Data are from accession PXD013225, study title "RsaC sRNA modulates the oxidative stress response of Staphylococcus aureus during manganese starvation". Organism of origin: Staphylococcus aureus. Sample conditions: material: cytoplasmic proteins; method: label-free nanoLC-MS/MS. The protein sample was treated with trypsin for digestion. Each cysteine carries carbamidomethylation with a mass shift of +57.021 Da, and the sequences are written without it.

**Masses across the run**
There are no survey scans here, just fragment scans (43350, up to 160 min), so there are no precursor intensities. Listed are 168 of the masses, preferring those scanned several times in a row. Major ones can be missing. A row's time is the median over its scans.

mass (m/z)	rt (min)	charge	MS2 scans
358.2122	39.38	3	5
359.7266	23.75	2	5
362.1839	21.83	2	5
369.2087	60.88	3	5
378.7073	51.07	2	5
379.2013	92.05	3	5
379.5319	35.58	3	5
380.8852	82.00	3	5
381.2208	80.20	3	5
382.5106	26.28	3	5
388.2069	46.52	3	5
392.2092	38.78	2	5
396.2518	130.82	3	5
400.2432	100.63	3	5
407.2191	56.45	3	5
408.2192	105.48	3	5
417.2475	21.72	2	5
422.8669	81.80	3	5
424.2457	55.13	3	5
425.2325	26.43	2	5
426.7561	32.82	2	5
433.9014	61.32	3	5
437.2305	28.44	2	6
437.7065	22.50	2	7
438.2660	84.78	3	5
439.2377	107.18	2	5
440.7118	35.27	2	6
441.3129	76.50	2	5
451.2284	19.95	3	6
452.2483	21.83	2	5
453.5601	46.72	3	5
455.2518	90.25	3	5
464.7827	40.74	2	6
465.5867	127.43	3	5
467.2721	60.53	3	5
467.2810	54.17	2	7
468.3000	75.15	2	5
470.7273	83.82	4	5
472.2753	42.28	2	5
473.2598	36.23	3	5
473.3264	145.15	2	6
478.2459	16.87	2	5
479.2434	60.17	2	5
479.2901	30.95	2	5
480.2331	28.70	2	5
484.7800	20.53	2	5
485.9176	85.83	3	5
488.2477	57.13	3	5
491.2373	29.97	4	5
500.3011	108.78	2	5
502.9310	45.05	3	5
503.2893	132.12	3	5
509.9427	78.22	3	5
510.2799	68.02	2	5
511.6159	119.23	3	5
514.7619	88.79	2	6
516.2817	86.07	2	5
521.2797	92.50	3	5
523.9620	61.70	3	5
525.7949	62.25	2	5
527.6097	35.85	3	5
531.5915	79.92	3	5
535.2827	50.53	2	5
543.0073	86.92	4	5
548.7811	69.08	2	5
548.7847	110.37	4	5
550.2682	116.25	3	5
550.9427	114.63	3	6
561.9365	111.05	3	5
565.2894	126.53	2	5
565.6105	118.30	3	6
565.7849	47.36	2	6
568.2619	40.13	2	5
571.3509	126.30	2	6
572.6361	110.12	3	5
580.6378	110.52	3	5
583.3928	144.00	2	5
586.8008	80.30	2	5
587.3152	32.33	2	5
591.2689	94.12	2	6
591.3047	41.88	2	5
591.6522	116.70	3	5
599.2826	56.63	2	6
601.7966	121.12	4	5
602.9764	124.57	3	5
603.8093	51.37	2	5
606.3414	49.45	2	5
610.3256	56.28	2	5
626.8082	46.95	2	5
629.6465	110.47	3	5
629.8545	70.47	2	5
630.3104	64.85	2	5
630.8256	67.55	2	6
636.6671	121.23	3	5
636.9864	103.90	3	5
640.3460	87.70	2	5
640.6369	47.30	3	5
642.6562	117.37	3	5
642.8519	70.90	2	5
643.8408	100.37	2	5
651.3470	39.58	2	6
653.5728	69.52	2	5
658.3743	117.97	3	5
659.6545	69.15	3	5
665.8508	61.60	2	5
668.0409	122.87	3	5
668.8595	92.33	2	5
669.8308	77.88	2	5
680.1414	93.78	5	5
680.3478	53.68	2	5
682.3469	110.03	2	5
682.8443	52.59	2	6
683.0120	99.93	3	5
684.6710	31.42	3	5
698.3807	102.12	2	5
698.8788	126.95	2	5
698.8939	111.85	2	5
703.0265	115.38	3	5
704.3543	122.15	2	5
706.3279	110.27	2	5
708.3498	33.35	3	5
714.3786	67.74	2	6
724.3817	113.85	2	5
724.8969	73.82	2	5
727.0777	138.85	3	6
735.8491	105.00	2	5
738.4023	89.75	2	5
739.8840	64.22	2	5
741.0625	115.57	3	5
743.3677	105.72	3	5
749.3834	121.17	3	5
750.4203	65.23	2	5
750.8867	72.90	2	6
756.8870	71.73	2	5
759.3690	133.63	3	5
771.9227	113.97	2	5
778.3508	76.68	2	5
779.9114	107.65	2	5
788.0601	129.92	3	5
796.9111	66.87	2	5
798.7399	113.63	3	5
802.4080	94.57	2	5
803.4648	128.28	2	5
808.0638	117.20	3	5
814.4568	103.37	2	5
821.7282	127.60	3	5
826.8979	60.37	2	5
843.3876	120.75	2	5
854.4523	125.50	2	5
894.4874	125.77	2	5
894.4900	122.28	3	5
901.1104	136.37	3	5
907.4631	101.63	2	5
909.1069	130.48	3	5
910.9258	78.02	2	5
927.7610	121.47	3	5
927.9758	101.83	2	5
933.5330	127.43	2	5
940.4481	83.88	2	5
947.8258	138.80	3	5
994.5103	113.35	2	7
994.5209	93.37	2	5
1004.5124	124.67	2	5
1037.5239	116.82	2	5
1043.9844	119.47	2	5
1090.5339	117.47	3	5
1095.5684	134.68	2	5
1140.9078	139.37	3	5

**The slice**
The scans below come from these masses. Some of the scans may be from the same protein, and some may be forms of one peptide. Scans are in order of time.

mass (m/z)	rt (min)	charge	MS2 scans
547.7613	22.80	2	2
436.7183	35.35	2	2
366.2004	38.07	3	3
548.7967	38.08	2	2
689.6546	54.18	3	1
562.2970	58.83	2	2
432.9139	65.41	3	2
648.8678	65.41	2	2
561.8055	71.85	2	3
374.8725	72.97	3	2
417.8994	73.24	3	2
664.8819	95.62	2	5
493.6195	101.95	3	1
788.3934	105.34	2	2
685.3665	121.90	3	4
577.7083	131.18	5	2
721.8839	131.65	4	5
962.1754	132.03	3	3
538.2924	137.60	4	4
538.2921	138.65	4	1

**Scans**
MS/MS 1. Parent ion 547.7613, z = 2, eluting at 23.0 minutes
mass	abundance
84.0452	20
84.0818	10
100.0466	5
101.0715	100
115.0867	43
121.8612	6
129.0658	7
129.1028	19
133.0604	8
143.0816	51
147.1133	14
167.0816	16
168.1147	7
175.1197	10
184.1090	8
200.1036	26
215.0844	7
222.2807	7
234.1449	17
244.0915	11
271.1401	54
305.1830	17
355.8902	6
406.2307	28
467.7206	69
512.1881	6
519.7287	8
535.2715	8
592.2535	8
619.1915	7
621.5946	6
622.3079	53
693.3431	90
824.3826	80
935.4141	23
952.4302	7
Best match: AAQMASETASK, 99%
From: Small ribosomal subunit protein uS11 (rpsK, P66356)
Peak identities: imm E-H2O (84.0452); imm K-NH3 (84.0818); imm Q (101.0715); a2 (115.0867); y1-H2O (129.1028); b2 (143.0816); y1 (147.1133); int(AQ) (200.1036); y2 (234.1449); b3 (271.1401); y3 (305.1830); y4 (406.2307); y9-H2O^2 (467.7206); y5 (535.2715); y6 (622.3079); y7 (693.3431); y8 (824.3826); y9-NH3 (935.4141); y9 (952.4302)

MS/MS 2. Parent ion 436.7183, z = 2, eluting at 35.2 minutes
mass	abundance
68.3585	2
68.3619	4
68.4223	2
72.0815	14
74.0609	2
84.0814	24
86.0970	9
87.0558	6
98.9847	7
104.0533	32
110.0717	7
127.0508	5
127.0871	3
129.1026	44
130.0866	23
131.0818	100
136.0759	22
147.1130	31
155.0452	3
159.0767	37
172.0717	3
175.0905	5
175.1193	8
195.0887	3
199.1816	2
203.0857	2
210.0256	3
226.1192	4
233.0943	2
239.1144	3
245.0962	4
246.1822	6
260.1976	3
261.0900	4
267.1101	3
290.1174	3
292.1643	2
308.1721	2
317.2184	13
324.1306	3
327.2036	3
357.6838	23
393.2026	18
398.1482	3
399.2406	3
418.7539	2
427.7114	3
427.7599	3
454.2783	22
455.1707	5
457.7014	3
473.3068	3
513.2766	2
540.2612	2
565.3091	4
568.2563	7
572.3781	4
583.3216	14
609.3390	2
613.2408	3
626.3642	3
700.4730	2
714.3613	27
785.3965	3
Best match: SAMEHGLK, 99%
From: Small ribosomal subunit protein uS11 (rpsK, P66356)
Peak identities: imm K-NH3 (84.0814); imm L/I (86.0970); imm M (104.0533); imm H (110.0717); y1-H2O (129.1026); y1-NH3 (130.0866); a2 (131.0818); y1 (147.1130); b2 (159.0767); int(AM-CO) (175.0905); int(HG) (195.0887); int(AM) (203.0857); int(ME-CO) (233.0943); int(EH-CO) (239.1144); y2 (260.1976); int(ME) (261.0900); int(EH) (267.1101); b3 (290.1174); y5^2 (292.1643); int(HGL) (308.1721); y3 (317.2184); int(EHG) (324.1306); y6^2 (357.6838); y7^2 (393.2026); int(MEH) (398.1482); p-H2O^2 (427.7114); y4 (454.2783); int(MEHG) (455.1707); y5-H2O (565.3091); y5 (583.3216); b6 (613.2408); y6 (714.3613); y7 (785.3965)

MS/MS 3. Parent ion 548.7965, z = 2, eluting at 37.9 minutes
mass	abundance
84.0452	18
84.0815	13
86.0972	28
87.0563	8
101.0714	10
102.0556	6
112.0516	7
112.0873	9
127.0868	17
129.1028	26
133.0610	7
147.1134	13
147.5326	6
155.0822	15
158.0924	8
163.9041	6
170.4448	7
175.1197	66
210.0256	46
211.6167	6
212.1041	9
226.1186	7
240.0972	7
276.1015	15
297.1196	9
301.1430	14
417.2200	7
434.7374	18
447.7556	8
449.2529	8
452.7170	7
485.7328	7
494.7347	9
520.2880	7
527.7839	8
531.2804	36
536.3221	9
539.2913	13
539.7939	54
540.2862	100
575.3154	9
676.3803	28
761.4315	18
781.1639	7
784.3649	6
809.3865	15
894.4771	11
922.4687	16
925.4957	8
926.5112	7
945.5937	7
Best match: GPGPGRESAIR, 99%
From: Small ribosomal subunit protein uS11 (rpsK, P66356)
Peak identities: imm E-H2O (84.0452); imm L/I (86.0972); imm E (102.0556); imm R-NH3 (112.0873); a2 (127.0868); b2 (155.0822); y1-NH3 (158.0924); y1 (175.1197); b3 (212.1041); y8-NH3^2 (434.7374); y10^2 (520.2880); p-H2O^2 (539.7939); p-NH3^2 (540.2862); y5 (575.3154); b9 (809.3865); y9-NH3 (925.4957)

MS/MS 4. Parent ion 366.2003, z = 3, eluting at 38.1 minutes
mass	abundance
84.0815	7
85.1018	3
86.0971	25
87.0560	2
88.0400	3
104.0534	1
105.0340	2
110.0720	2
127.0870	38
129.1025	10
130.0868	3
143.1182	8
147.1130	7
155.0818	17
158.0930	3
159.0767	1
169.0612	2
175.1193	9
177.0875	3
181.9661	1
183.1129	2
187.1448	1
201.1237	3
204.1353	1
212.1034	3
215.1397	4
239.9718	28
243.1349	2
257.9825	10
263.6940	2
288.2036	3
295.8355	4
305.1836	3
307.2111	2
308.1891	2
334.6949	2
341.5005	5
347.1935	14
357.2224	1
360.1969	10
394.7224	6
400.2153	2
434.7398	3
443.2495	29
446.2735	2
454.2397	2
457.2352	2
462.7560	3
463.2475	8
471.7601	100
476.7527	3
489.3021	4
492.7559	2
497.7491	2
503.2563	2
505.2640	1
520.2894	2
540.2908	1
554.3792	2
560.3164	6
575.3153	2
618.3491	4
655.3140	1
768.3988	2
Same neutral mass as scan 3, at another charge and at about the same time. Shared peaks include that scan's b2, b3, y1, y5 and y10^2.
Best match: GPGPGRESAIR, 99%
From: Small ribosomal subunit protein uS11 (rpsK, P66356)
Peak identities: imm L/I (86.0971); a2 (127.0870); b2 (155.0818); y1-NH3 (158.0930); int(SA) (159.0767); y1 (175.1193); b3 (212.1034); y2 (288.2036); y8^3 (295.8355); y10^3 (347.1935); p-H2O^3 (360.1969); y7^2 (394.7224); y8-NH3^2 (434.7398); y8^2 (443.2495); y4 (446.2735); y9-H2O^2 (462.7560); y9-NH3^2 (463.2475); y9^2 (471.7601); y10^2 (520.2894); y5 (575.3153)

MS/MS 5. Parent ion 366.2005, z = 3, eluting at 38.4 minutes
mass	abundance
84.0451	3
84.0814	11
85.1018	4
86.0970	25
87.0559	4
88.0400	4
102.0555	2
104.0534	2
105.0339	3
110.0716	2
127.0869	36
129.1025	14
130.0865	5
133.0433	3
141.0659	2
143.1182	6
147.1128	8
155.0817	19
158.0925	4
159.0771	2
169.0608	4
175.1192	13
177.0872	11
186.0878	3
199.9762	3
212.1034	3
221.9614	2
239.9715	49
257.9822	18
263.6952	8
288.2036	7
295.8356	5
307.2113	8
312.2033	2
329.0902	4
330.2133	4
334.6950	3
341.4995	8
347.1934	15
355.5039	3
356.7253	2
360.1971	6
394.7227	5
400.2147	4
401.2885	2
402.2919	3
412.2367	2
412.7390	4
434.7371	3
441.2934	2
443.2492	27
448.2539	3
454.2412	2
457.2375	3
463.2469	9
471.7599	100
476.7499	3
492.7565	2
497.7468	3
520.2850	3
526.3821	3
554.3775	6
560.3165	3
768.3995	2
The same precursor as scan 4 and at about the same time. Shared peaks include scan 4's y1, y2, y7^2, y8^2, y8^3, y9^2, y10^2 and y10^3.
Best match: GPGPGRESAIR, 99%
From: Small ribosomal subunit protein uS11 (rpsK, P66356)
Peak identities: imm E-H2O (84.0451); imm L/I (86.0970); imm E (102.0555); a2 (127.0869); int(SA-H2O) (141.0659); b2 (155.0817); y1-NH3 (158.0925); int(SA) (159.0771); y1 (175.1192); b3 (212.1034); y2 (288.2036); y8^3 (295.8356); y10^3 (347.1934); p-H2O^3 (360.1971); y7^2 (394.7227); y8-NH3^2 (434.7371); y8^2 (443.2492); y9-NH3^2 (463.2469); y9^2 (471.7599); y10^2 (520.2850)

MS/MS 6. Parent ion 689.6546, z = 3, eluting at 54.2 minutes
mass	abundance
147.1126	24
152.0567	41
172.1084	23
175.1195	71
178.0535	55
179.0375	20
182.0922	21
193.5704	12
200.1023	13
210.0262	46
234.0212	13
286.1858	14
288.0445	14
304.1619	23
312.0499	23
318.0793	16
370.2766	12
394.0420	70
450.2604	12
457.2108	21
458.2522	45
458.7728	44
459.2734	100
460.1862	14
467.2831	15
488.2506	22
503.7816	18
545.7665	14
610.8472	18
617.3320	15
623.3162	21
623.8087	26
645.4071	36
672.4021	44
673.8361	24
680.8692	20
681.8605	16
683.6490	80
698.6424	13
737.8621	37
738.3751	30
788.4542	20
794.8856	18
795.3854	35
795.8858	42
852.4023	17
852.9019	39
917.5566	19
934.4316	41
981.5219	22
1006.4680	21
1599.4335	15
Best match: no peptide assigned

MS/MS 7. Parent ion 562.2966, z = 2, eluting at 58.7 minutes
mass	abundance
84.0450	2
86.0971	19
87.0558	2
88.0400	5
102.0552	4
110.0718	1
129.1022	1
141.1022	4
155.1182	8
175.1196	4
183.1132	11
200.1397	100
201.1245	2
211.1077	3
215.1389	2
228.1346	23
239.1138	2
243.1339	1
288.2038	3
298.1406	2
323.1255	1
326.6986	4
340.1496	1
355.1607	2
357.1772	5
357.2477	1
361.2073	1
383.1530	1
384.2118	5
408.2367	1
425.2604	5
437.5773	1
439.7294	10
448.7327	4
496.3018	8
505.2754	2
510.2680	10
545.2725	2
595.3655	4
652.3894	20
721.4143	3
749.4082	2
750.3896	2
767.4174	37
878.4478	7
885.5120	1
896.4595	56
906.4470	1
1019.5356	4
Best match: NIEN[+0.9840]GVAHIR, 99%
From: Small ribosomal subunit protein uS11 (rpsK, P66356)
Peak identities: imm E-H2O (84.0450); imm L/I (86.0971); a1 (87.0558); imm E (102.0552); imm H (110.0718); y1 (175.1196); a2 (200.1397); b2-NH3 (211.1077); int(IE-CO) (215.1389); b2 (228.1346); int(IE) (243.1339); y2 (288.2038); y6^2 (326.6986); b3-NH3 (340.1496); b3 (357.1772); y7^2 (384.2118); y3-NH3 (408.2367); y3 (425.2604); y8-H2O^2 (439.7294); y8^2 (448.7327); y4 (496.3018); y9^2 (505.2754); y5 (595.3655); y6 (652.3894); y7-NH3 (750.3896); y7 (767.4174); y8-H2O (878.4478); y8 (896.4595)

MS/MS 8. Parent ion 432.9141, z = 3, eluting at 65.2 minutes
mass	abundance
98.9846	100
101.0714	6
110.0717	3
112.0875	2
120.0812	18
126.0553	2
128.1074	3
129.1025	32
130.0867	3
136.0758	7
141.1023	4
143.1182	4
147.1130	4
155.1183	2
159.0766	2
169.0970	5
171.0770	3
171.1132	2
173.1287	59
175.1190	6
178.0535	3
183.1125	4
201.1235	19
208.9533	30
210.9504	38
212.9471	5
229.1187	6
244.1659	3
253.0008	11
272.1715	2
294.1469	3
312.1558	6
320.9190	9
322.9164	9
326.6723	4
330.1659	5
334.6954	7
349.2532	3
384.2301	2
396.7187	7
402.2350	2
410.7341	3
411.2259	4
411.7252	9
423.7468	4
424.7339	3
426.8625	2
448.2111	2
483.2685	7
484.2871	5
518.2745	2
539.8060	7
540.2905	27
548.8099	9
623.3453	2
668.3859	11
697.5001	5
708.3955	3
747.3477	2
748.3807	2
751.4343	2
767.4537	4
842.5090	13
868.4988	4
Best match: TVEVTVKGPGPGR, 99%
From: Small ribosomal subunit protein uS11 (rpsK, P66356)
Peak identities: imm R-NH3 (112.0875); a2 (173.1287); y1 (175.1190); b2-H2O (183.1125); b2 (201.1235); b3-H2O (312.1558); b3 (330.1659); y7^2 (334.6954); y8^2 (384.2301); b4-H2O (411.2259); y5 (483.2685); y10^2 (484.2871); y11-H2O^2 (539.8060); y6 (540.2905); y11^2 (548.8099); y7 (668.3859); y8 (767.4537); y9 (868.4988)

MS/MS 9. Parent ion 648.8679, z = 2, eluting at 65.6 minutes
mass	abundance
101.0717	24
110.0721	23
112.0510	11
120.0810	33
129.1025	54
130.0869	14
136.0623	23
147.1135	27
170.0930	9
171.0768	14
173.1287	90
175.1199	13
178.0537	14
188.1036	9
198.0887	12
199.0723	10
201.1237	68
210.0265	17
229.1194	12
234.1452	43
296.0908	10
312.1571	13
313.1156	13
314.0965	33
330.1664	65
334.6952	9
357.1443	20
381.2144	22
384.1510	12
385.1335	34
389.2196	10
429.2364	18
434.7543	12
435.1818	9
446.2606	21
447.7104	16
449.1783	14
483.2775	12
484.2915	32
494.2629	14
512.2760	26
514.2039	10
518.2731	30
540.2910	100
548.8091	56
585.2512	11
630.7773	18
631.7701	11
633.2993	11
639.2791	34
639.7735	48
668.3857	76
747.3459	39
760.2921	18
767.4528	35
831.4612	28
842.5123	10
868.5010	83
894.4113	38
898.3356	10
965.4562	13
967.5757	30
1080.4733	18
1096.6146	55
The same neutral mass as scan 8, at another charge and at about the same time. Recurring here: scan 8's y1, y6, y7, y7^2, y8, y9, y10^2 and y11^2.
Best match: TVEVTVKGPGPGR, 99%
From: Small ribosomal subunit protein uS11 (rpsK, P66356)
Peak identities: a2 (173.1287); y1 (175.1199); b2 (201.1237); int(VE) (229.1194); b3-H2O (312.1571); b3 (330.1664); y7^2 (334.6952); b4 (429.2364); y9^2 (434.7543); y10^2 (484.2915); b5-H2O (512.2760); y6 (540.2910); y11^2 (548.8091); y7 (668.3857); y8 (767.4528); y9 (868.5010); y10 (967.5757); y11 (1096.6146)

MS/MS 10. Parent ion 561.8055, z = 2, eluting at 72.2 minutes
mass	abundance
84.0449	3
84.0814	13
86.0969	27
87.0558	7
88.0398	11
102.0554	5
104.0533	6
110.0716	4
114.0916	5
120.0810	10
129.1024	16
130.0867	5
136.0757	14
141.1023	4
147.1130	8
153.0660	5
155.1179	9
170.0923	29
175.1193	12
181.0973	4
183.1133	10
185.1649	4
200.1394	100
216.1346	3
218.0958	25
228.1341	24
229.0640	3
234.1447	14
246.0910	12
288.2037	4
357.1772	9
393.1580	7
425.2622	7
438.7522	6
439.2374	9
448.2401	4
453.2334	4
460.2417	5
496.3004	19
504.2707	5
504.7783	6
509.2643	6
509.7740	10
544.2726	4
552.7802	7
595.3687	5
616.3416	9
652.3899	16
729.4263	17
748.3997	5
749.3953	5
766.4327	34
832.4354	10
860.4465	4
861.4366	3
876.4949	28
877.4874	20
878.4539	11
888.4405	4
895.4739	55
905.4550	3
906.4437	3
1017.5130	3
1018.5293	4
Relative to scan 7, this peptide measures about 0.98 Da lighter. Recurring here: that scan's b2, b3, y1, y2, y3, y4, y5 and y6. Shifted by that mass, divided by the ion's charge: that scan's y7 to 766.4327, y8 to 895.4739, y8^2 to 448.2401, y9^2 to 504.7783.
Best match: NIENGVAHIR, 99%
From: Small ribosomal subunit protein uS11 (rpsK, P66356)
Peak identities: imm E-H2O (84.0449); imm L/I (86.0969); a1 (87.0558); imm E (102.0554); imm H (110.0716); y1 (175.1193); a2 (200.1394); b2 (228.1341); y2 (288.2037); b3 (357.1772); y3 (425.2622); y8-H2O^2 (439.2374); y8^2 (448.2401); y4 (496.3004); y9^2 (504.7783); y5 (595.3687); y6 (652.3899); y7 (766.4327); y8-NH3 (878.4539); y8 (895.4739)
Likely interfering peptide: NMFIRPESK/2 at m/z 561.29, with y1 (147.1130); y2 (234.1447); b2 (246.0910); b3 (393.1580); y4 (460.2417); y5 (616.3416); y6 (729.4263); y7 (876.4949); b7 (888.4405)

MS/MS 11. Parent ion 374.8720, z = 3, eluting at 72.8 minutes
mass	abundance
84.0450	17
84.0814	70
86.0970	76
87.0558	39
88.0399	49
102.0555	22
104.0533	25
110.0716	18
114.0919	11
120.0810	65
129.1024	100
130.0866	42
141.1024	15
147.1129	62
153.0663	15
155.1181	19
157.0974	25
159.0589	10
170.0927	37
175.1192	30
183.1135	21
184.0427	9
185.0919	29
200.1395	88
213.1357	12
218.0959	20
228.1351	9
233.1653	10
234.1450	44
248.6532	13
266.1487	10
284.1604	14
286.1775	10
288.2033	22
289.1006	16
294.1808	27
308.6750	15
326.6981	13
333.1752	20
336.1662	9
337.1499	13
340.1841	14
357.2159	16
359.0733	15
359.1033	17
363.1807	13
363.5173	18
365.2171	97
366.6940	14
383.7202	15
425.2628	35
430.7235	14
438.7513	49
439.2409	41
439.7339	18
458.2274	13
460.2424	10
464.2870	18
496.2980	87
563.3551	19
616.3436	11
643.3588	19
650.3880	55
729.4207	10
Same neutral mass as scan 10, in a different charge state. The peaks in common include that scan's b2, y1, y2, y3 and y4.
Best match: NIENGVAHIR, 99%
From: Small ribosomal subunit protein uS11 (rpsK, P66356)
Peak identities: imm E-H2O (84.0450); imm L/I (86.0970); a1 (87.0558); imm E (102.0555); imm H (110.0716); y1 (175.1192); a2 (200.1395); y3^2 (213.1357); b2 (228.1351); y4^2 (248.6532); y2 (288.2033); y6^2 (326.6981); y7^2 (383.7202); y3 (425.2628); y8-H2O^2 (439.2409); y4 (496.2980)

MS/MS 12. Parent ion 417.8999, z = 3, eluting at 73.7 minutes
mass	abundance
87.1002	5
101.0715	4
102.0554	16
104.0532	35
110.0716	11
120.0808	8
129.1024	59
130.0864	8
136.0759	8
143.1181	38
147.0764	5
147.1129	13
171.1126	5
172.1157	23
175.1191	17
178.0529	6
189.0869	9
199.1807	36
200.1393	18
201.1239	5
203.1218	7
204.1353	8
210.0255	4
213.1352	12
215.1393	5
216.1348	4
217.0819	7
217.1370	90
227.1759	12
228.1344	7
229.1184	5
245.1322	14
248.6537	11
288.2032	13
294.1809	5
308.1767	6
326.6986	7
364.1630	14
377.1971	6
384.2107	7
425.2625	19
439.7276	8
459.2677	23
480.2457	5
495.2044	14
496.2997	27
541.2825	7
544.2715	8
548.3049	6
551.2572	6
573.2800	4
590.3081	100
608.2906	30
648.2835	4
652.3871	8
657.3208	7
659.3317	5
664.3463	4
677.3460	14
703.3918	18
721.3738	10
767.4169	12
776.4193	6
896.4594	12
Relative to scan 7, this peptide measures about 128.10 Da heavier. Shared peaks include scan 7's y2, y3, y4, y6, y6^2, y7, y7^2 and y8.
Best match: KNIEN[+0.9840]GVAHIR, 99%
From: Small ribosomal subunit protein uS11 (rpsK, P66356)
Peak identities: imm E (102.0554); imm H (110.0716); y1 (175.1191); y3^2 (213.1352); y4^2 (248.6537); y2 (288.2032); y6^2 (326.6986); y7^2 (384.2107); y3 (425.2625); y8-H2O^2 (439.7276); y4 (496.2997); y6 (652.3871); b6 (657.3208); y7 (767.4169); y8 (896.4594)

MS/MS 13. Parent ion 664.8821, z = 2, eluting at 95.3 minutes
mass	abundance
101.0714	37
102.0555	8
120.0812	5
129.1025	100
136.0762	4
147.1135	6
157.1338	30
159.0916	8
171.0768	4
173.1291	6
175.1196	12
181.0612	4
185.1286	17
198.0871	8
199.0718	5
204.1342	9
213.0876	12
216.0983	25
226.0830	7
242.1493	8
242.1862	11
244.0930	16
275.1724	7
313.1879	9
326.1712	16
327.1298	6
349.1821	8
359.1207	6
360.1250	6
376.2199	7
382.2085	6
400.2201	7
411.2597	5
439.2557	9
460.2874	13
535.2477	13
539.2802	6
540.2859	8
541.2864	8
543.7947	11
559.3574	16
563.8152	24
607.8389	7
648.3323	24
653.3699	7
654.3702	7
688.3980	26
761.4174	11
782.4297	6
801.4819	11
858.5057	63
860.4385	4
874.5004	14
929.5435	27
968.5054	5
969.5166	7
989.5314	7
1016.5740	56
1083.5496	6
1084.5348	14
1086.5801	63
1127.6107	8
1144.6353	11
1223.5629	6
Best match: ALQSAGLEVTAIR, 99%
From: Small ribosomal subunit protein uS11 (rpsK, P66356)
Peak identities: imm Q (101.0714); imm E (102.0555); a2 (157.1338); y1 (175.1196); b2 (185.1286); int(SAG-H2O) (198.0871); int(SAG) (216.0983); int(AGL) (242.1493); b3 (313.1879); b4-H2O (382.2085); b4 (400.2201); y4 (460.2874); y5 (559.3574); y11-H2O^2 (563.8152); y6 (688.3980); y7 (801.4819); y8 (858.5057); y9 (929.5435); y10 (1016.5740); y11-NH3 (1127.6107); y11 (1144.6353)

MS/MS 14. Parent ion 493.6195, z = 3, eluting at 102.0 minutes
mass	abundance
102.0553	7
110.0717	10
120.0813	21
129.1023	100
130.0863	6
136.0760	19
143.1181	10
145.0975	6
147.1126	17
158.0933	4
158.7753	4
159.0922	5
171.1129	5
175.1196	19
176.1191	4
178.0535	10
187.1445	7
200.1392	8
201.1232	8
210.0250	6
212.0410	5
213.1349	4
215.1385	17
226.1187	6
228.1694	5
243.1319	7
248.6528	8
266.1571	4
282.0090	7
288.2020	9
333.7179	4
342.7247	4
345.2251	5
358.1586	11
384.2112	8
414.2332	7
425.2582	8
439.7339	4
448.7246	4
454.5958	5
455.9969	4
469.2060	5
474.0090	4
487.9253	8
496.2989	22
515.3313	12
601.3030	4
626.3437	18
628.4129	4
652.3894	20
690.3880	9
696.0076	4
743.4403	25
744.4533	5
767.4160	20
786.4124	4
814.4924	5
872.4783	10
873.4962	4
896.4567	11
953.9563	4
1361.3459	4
Compared with scan 12, this peptide measures about 227.16 Da heavier. Recurring here: that scan's y3, y3^2, y4, y4^2, y6, y7, y7^2 and y8.
Best match: VKKNIEN[+0.9840]GVAHIR, 99%
From: Small ribosomal subunit protein uS11 (rpsK, P66356)
Peak identities: imm E (102.0553); imm H (110.0717); y1-NH3 (158.0933); y1 (175.1196); y3^2 (213.1349); b2 (228.1694); y4^2 (248.6528); y2 (288.2020); int(IEN[+0.9840]) (358.1586); y7^2 (384.2112); b7^2 (414.2332); y3 (425.2582); y8-H2O^2 (439.7339); y4 (496.2989); y11^2 (626.3437); y6 (652.3894); y12^2 (690.3880); y7 (767.4160); y8 (896.4567)

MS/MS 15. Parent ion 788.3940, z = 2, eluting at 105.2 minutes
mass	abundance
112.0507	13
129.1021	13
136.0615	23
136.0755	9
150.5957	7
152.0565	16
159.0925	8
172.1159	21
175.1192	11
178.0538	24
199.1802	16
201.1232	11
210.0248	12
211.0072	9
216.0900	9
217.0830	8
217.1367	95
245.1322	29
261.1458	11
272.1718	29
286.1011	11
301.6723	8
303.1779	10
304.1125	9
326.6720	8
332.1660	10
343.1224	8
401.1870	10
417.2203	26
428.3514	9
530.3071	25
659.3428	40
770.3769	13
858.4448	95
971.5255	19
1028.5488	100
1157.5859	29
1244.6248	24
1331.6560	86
Best match: MLSSEGLAQELNQR, 99%
From: Ribosomal RNA large subunit methyltransferase H (rlmH, P0C1V0)
Peak identities: y1 (175.1192); int(LS) (201.1232); int(SE) (217.0830); a2 (217.1367); b2 (245.1322); int(SSE-H2O) (286.1011); y2 (303.1779); int(SSE) (304.1125); b3 (332.1660); b4-H2O (401.1870); y3 (417.2203); y4 (530.3071); y5 (659.3428); y6-NH3 (770.3769); y7 (858.4448); y8 (971.5255); y9 (1028.5488); y10 (1157.5859); y11 (1244.6248); y12 (1331.6560)

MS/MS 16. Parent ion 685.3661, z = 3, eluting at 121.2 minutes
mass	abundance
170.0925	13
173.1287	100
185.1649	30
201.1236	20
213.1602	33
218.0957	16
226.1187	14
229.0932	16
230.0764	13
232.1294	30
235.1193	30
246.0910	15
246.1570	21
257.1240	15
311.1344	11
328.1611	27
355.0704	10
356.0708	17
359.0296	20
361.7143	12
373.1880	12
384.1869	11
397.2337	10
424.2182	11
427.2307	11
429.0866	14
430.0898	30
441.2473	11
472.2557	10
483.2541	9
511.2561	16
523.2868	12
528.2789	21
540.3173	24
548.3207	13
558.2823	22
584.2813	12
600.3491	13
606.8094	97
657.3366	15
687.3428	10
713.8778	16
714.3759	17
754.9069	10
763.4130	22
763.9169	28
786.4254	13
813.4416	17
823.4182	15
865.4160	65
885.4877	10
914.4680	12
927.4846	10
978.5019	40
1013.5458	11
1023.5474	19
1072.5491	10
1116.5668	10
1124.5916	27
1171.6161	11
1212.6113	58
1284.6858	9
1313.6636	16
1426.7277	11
Best match: no reliable match

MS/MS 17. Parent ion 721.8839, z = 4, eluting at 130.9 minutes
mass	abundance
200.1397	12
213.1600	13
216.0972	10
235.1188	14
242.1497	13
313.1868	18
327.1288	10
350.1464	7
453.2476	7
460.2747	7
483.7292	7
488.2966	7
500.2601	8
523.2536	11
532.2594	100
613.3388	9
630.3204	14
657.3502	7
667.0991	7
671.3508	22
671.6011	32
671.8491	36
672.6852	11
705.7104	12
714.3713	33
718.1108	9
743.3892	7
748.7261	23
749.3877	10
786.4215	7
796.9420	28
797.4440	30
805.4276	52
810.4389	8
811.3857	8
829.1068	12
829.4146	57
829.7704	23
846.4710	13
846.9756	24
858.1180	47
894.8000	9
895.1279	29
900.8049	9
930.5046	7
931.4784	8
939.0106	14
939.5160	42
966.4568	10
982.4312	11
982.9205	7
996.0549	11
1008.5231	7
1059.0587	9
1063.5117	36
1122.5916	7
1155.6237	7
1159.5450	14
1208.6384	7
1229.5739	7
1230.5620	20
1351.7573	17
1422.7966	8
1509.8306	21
Best match: ALQSAGLEVTAIRDVTPVPHN[+0.9840]GCRPPK, 98%
From: Small ribosomal subunit protein uS11 (rpsK, P66356)
Peak identities: int(QS) (216.0972); int(PH) (235.1188); int(LQ) (242.1497); b3 (313.1868); int(PHN[+0.9840]) (350.1464); b5-H2O (453.2476); y8^2 (483.7292); y9^2 (532.2594); y11^2 (630.3204); y5 (657.3502); y12-H2O^2 (671.8491); y18^3 (672.6852); y19^3 (705.7104); y6 (714.3713); b22^3 (743.3892); y20^3 (748.7261); y21^3 (786.4215); y22^3 (805.4276); y23^3 (829.1068); y24^3 (858.1180); y25^3 (900.8049); y8 (966.4568); y18^2 (1008.5231); y9 (1063.5117); y20^2 (1122.5916)

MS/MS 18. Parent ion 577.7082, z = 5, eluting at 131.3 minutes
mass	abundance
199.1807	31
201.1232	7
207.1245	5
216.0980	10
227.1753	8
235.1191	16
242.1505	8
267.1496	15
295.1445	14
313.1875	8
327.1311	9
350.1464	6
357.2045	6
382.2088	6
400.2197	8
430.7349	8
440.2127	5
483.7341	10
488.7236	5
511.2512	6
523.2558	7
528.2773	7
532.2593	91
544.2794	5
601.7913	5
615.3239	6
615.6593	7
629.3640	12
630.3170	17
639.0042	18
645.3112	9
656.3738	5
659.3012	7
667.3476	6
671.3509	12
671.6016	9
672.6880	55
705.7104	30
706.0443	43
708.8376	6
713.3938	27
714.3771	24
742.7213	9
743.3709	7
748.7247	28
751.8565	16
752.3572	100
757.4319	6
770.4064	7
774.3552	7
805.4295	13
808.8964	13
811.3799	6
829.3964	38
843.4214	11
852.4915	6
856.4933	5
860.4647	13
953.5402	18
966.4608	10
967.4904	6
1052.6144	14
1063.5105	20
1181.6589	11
Same neutral mass as scan 17, at another charge and at about the same time. Recurring here: that scan's y8^2, y9, y9^2, y11^2, y18^3, y19^3, y20^3 and y22^3.
Best match: ALQSAGLEVTAIRDVTPVPHN[+0.9840]GCRPPK, 98%
From: Small ribosomal subunit protein uS11 (rpsK, P66356)
Peak identities: int(VT) (201.1232); int(PH-CO) (207.1245); int(QS) (216.0980); int(PH) (235.1191); int(LQ) (242.1505); b3 (313.1875); int(PHN[+0.9840]) (350.1464); b4-H2O (382.2088); b4 (400.2197); y8^2 (483.7341); b6-NH3 (511.2512); b6 (528.2773); y9^2 (532.2593); y16^3 (615.3239); y16^3 M+1 (615.6593); y11^2 (630.3170); y17^3 (639.0042); y18^3 (672.6880); y19^3 (705.7104); y19^3 M+1 (706.0443); b14^2 (713.3938); y6 (714.3771); y20^3 (748.7247); b8 (770.4064); y22^3 (805.4295); y7 (829.3964); y8 (966.4608); y9 (1063.5105)

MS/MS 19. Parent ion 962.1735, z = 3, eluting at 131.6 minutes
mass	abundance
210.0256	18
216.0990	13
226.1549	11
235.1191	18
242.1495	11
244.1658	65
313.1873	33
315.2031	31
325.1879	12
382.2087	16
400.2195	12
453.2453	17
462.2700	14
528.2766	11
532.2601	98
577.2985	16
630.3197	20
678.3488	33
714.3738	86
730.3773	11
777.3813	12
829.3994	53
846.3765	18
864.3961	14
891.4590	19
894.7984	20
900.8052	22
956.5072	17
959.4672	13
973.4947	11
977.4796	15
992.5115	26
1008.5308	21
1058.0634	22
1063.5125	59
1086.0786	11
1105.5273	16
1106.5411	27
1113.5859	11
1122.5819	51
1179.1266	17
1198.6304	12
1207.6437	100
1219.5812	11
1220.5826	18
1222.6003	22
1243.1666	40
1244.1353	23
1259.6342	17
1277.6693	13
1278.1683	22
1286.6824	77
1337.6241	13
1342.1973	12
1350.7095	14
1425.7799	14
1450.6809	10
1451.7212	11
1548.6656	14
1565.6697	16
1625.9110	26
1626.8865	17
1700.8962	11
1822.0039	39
Same neutral mass as scan 18, at another charge and at about the same time. Shared peaks include scan 18's b3, b4, b6, y6, y7, y9, y9^2 and y11^2.
Best match: ALQSAGLEVTAIRDVTPVPHN[+0.9840]GCRPPK, 98%
From: Small ribosomal subunit protein uS11 (rpsK, P66356)
Peak identities: int(QS) (216.0990); y2-H2O (226.1549); int(PH) (235.1191); int(LQ) (242.1495); y2 (244.1658); b3 (313.1873); b4-H2O (382.2087); b4 (400.2195); b5-H2O (453.2453); b6 (528.2766); y9^2 (532.2601); y11^2 (630.3197); y6 (714.3738); y13^2 (730.3773); y7 (829.3994); y25^3 (900.8052); p-NH3^3 (956.5072); y18^2 (1008.5308); y19^2 (1058.0634); y9 (1063.5125); b21^2 (1086.0786); y20-H2O^2 (1113.5859); y20^2 (1122.5819); y21^2 (1179.1266); y22-H2O^2 (1198.6304); y22^2 (1207.6437); y23^2 (1243.1666); y11 (1259.6342); y24-H2O^2 (1277.6693); y24-NH3^2 (1278.1683); y24^2 (1286.6824); y25-NH3^2 (1342.1973); y25^2 (1350.7095); b14 (1425.7799); b18 (1822.0039)

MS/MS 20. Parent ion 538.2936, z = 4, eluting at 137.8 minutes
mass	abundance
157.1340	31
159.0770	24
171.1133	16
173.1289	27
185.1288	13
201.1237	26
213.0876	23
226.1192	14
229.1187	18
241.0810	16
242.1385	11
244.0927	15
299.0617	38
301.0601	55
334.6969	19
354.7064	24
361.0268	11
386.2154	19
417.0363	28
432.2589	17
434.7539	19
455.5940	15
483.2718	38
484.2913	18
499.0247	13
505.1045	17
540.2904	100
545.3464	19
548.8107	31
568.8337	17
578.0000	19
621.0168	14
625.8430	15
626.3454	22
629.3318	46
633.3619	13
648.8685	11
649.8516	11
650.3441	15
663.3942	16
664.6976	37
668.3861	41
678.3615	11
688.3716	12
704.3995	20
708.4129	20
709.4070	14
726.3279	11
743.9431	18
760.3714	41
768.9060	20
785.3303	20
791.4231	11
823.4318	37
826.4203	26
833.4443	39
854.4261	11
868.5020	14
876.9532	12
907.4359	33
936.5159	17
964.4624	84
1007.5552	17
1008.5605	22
Relative to scan 9, the neutral mass is about 853.42 Da heavier. The peaks in common include that scan's y6, y7, y7^2, y9, y9^2, y10^2 and y11^2.
Best match: SAMEHGLKTVEVTVKGPGPGR, 90%
From: Small ribosomal subunit protein uS11 (rpsK, P66356)
Peak identities: b2 (159.0770); y5^2 (242.1385); y7^2 (334.6969); y4 (386.2154); y9^2 (434.7539); y5 (483.2718); y10^2 (484.2913); y6 (540.2904); y11^2 (548.8107); y17^3 (578.0000); y18^3 (621.0168); y13^2 (648.8685); y19^3 (664.6976); y7 (668.3861); y20^3 (688.3716); y14-NH3^2 (704.3995); b7 (726.3279); b8 (854.4261); y9 (868.5020)

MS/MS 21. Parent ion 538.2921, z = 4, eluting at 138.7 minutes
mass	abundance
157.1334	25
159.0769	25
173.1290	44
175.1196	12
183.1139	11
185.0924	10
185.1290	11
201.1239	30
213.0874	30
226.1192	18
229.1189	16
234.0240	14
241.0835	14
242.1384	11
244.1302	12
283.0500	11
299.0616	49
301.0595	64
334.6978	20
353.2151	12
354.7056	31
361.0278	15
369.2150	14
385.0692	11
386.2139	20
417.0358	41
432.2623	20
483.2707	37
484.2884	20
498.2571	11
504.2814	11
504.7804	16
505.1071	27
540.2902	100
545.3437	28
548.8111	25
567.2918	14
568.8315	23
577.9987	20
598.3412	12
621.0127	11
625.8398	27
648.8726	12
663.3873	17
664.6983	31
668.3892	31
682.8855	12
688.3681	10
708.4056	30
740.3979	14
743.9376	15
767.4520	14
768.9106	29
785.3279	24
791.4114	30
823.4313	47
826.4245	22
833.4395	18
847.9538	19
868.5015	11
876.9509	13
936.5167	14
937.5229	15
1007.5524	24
Same precursor as scan 20. Shared peaks include scan 20's y9, y10^2, y11^2, y13^2, y17^3, y18^3, y19^3 and y20^3.
Best match: SAMEHGLKTVEVTVKGPGPGR, 99%
From: Small ribosomal subunit protein uS11 (rpsK, P66356)
Peak identities: b2 (159.0769); y1 (175.1196); y5^2 (242.1384); y7^2 (334.6978); y4 (386.2139); y5 (483.2707); y10^2 (484.2884); y6 (540.2902); y11^2 (548.8111); y17^3 (577.9987); y12^2 (598.3412); y18^3 (621.0127); y13^2 (648.8726); y19^3 (664.6983); y7 (668.3892); y20^3 (688.3681); y8 (767.4520); y9 (868.5015)

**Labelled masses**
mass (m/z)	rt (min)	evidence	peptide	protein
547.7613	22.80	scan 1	AAQMASETASK	rpsK
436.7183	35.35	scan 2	SAMEHGLK	rpsK
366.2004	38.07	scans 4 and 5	GPGPGRESAIR	rpsK
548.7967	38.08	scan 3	GPGPGRESAIR	rpsK
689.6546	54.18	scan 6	unlabelled	-
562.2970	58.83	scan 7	NIEN[+0.9840]GVAHIR	rpsK
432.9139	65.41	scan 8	TVEVTVKGPGPGR	rpsK
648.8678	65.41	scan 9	TVEVTVKGPGPGR	rpsK
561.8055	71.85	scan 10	NIENGVAHIR	rpsK
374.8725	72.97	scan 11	NIENGVAHIR	rpsK
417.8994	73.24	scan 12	KNIEN[+0.9840]GVAHIR	rpsK
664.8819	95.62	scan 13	ALQSAGLEVTAIR	rpsK
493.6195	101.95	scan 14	VKKNIEN[+0.9840]GVAHIR	rpsK
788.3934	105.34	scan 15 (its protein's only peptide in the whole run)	MLSSEGLAQELNQR	rlmH (rests on one peptide)
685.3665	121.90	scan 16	unlabelled	-
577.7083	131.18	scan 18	ALQSAGLEVTAIRDVTPVPHN[+0.9840]GCRPPK	rpsK
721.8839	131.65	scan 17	ALQSAGLEVTAIRDVTPVPHN[+0.9840]GCRPPK	rpsK
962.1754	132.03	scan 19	ALQSAGLEVTAIRDVTPVPHN[+0.9840]GCRPPK	rpsK
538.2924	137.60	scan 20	SAMEHGLKTVEVTVKGPGPGR	rpsK
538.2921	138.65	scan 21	SAMEHGLKTVEVTVKGPGPGR	rpsK

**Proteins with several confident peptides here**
- Scans 1, 2, 3, 4, 5, 7, 8, 9, 10, 11, 12, 13, 14, 17, 18, 19, 20 and 21: 10 peptides of Small ribosomal subunit protein uS11 (rpsK, P66356). These scans cover residues 12-24 and 62-125 of its 129 residues.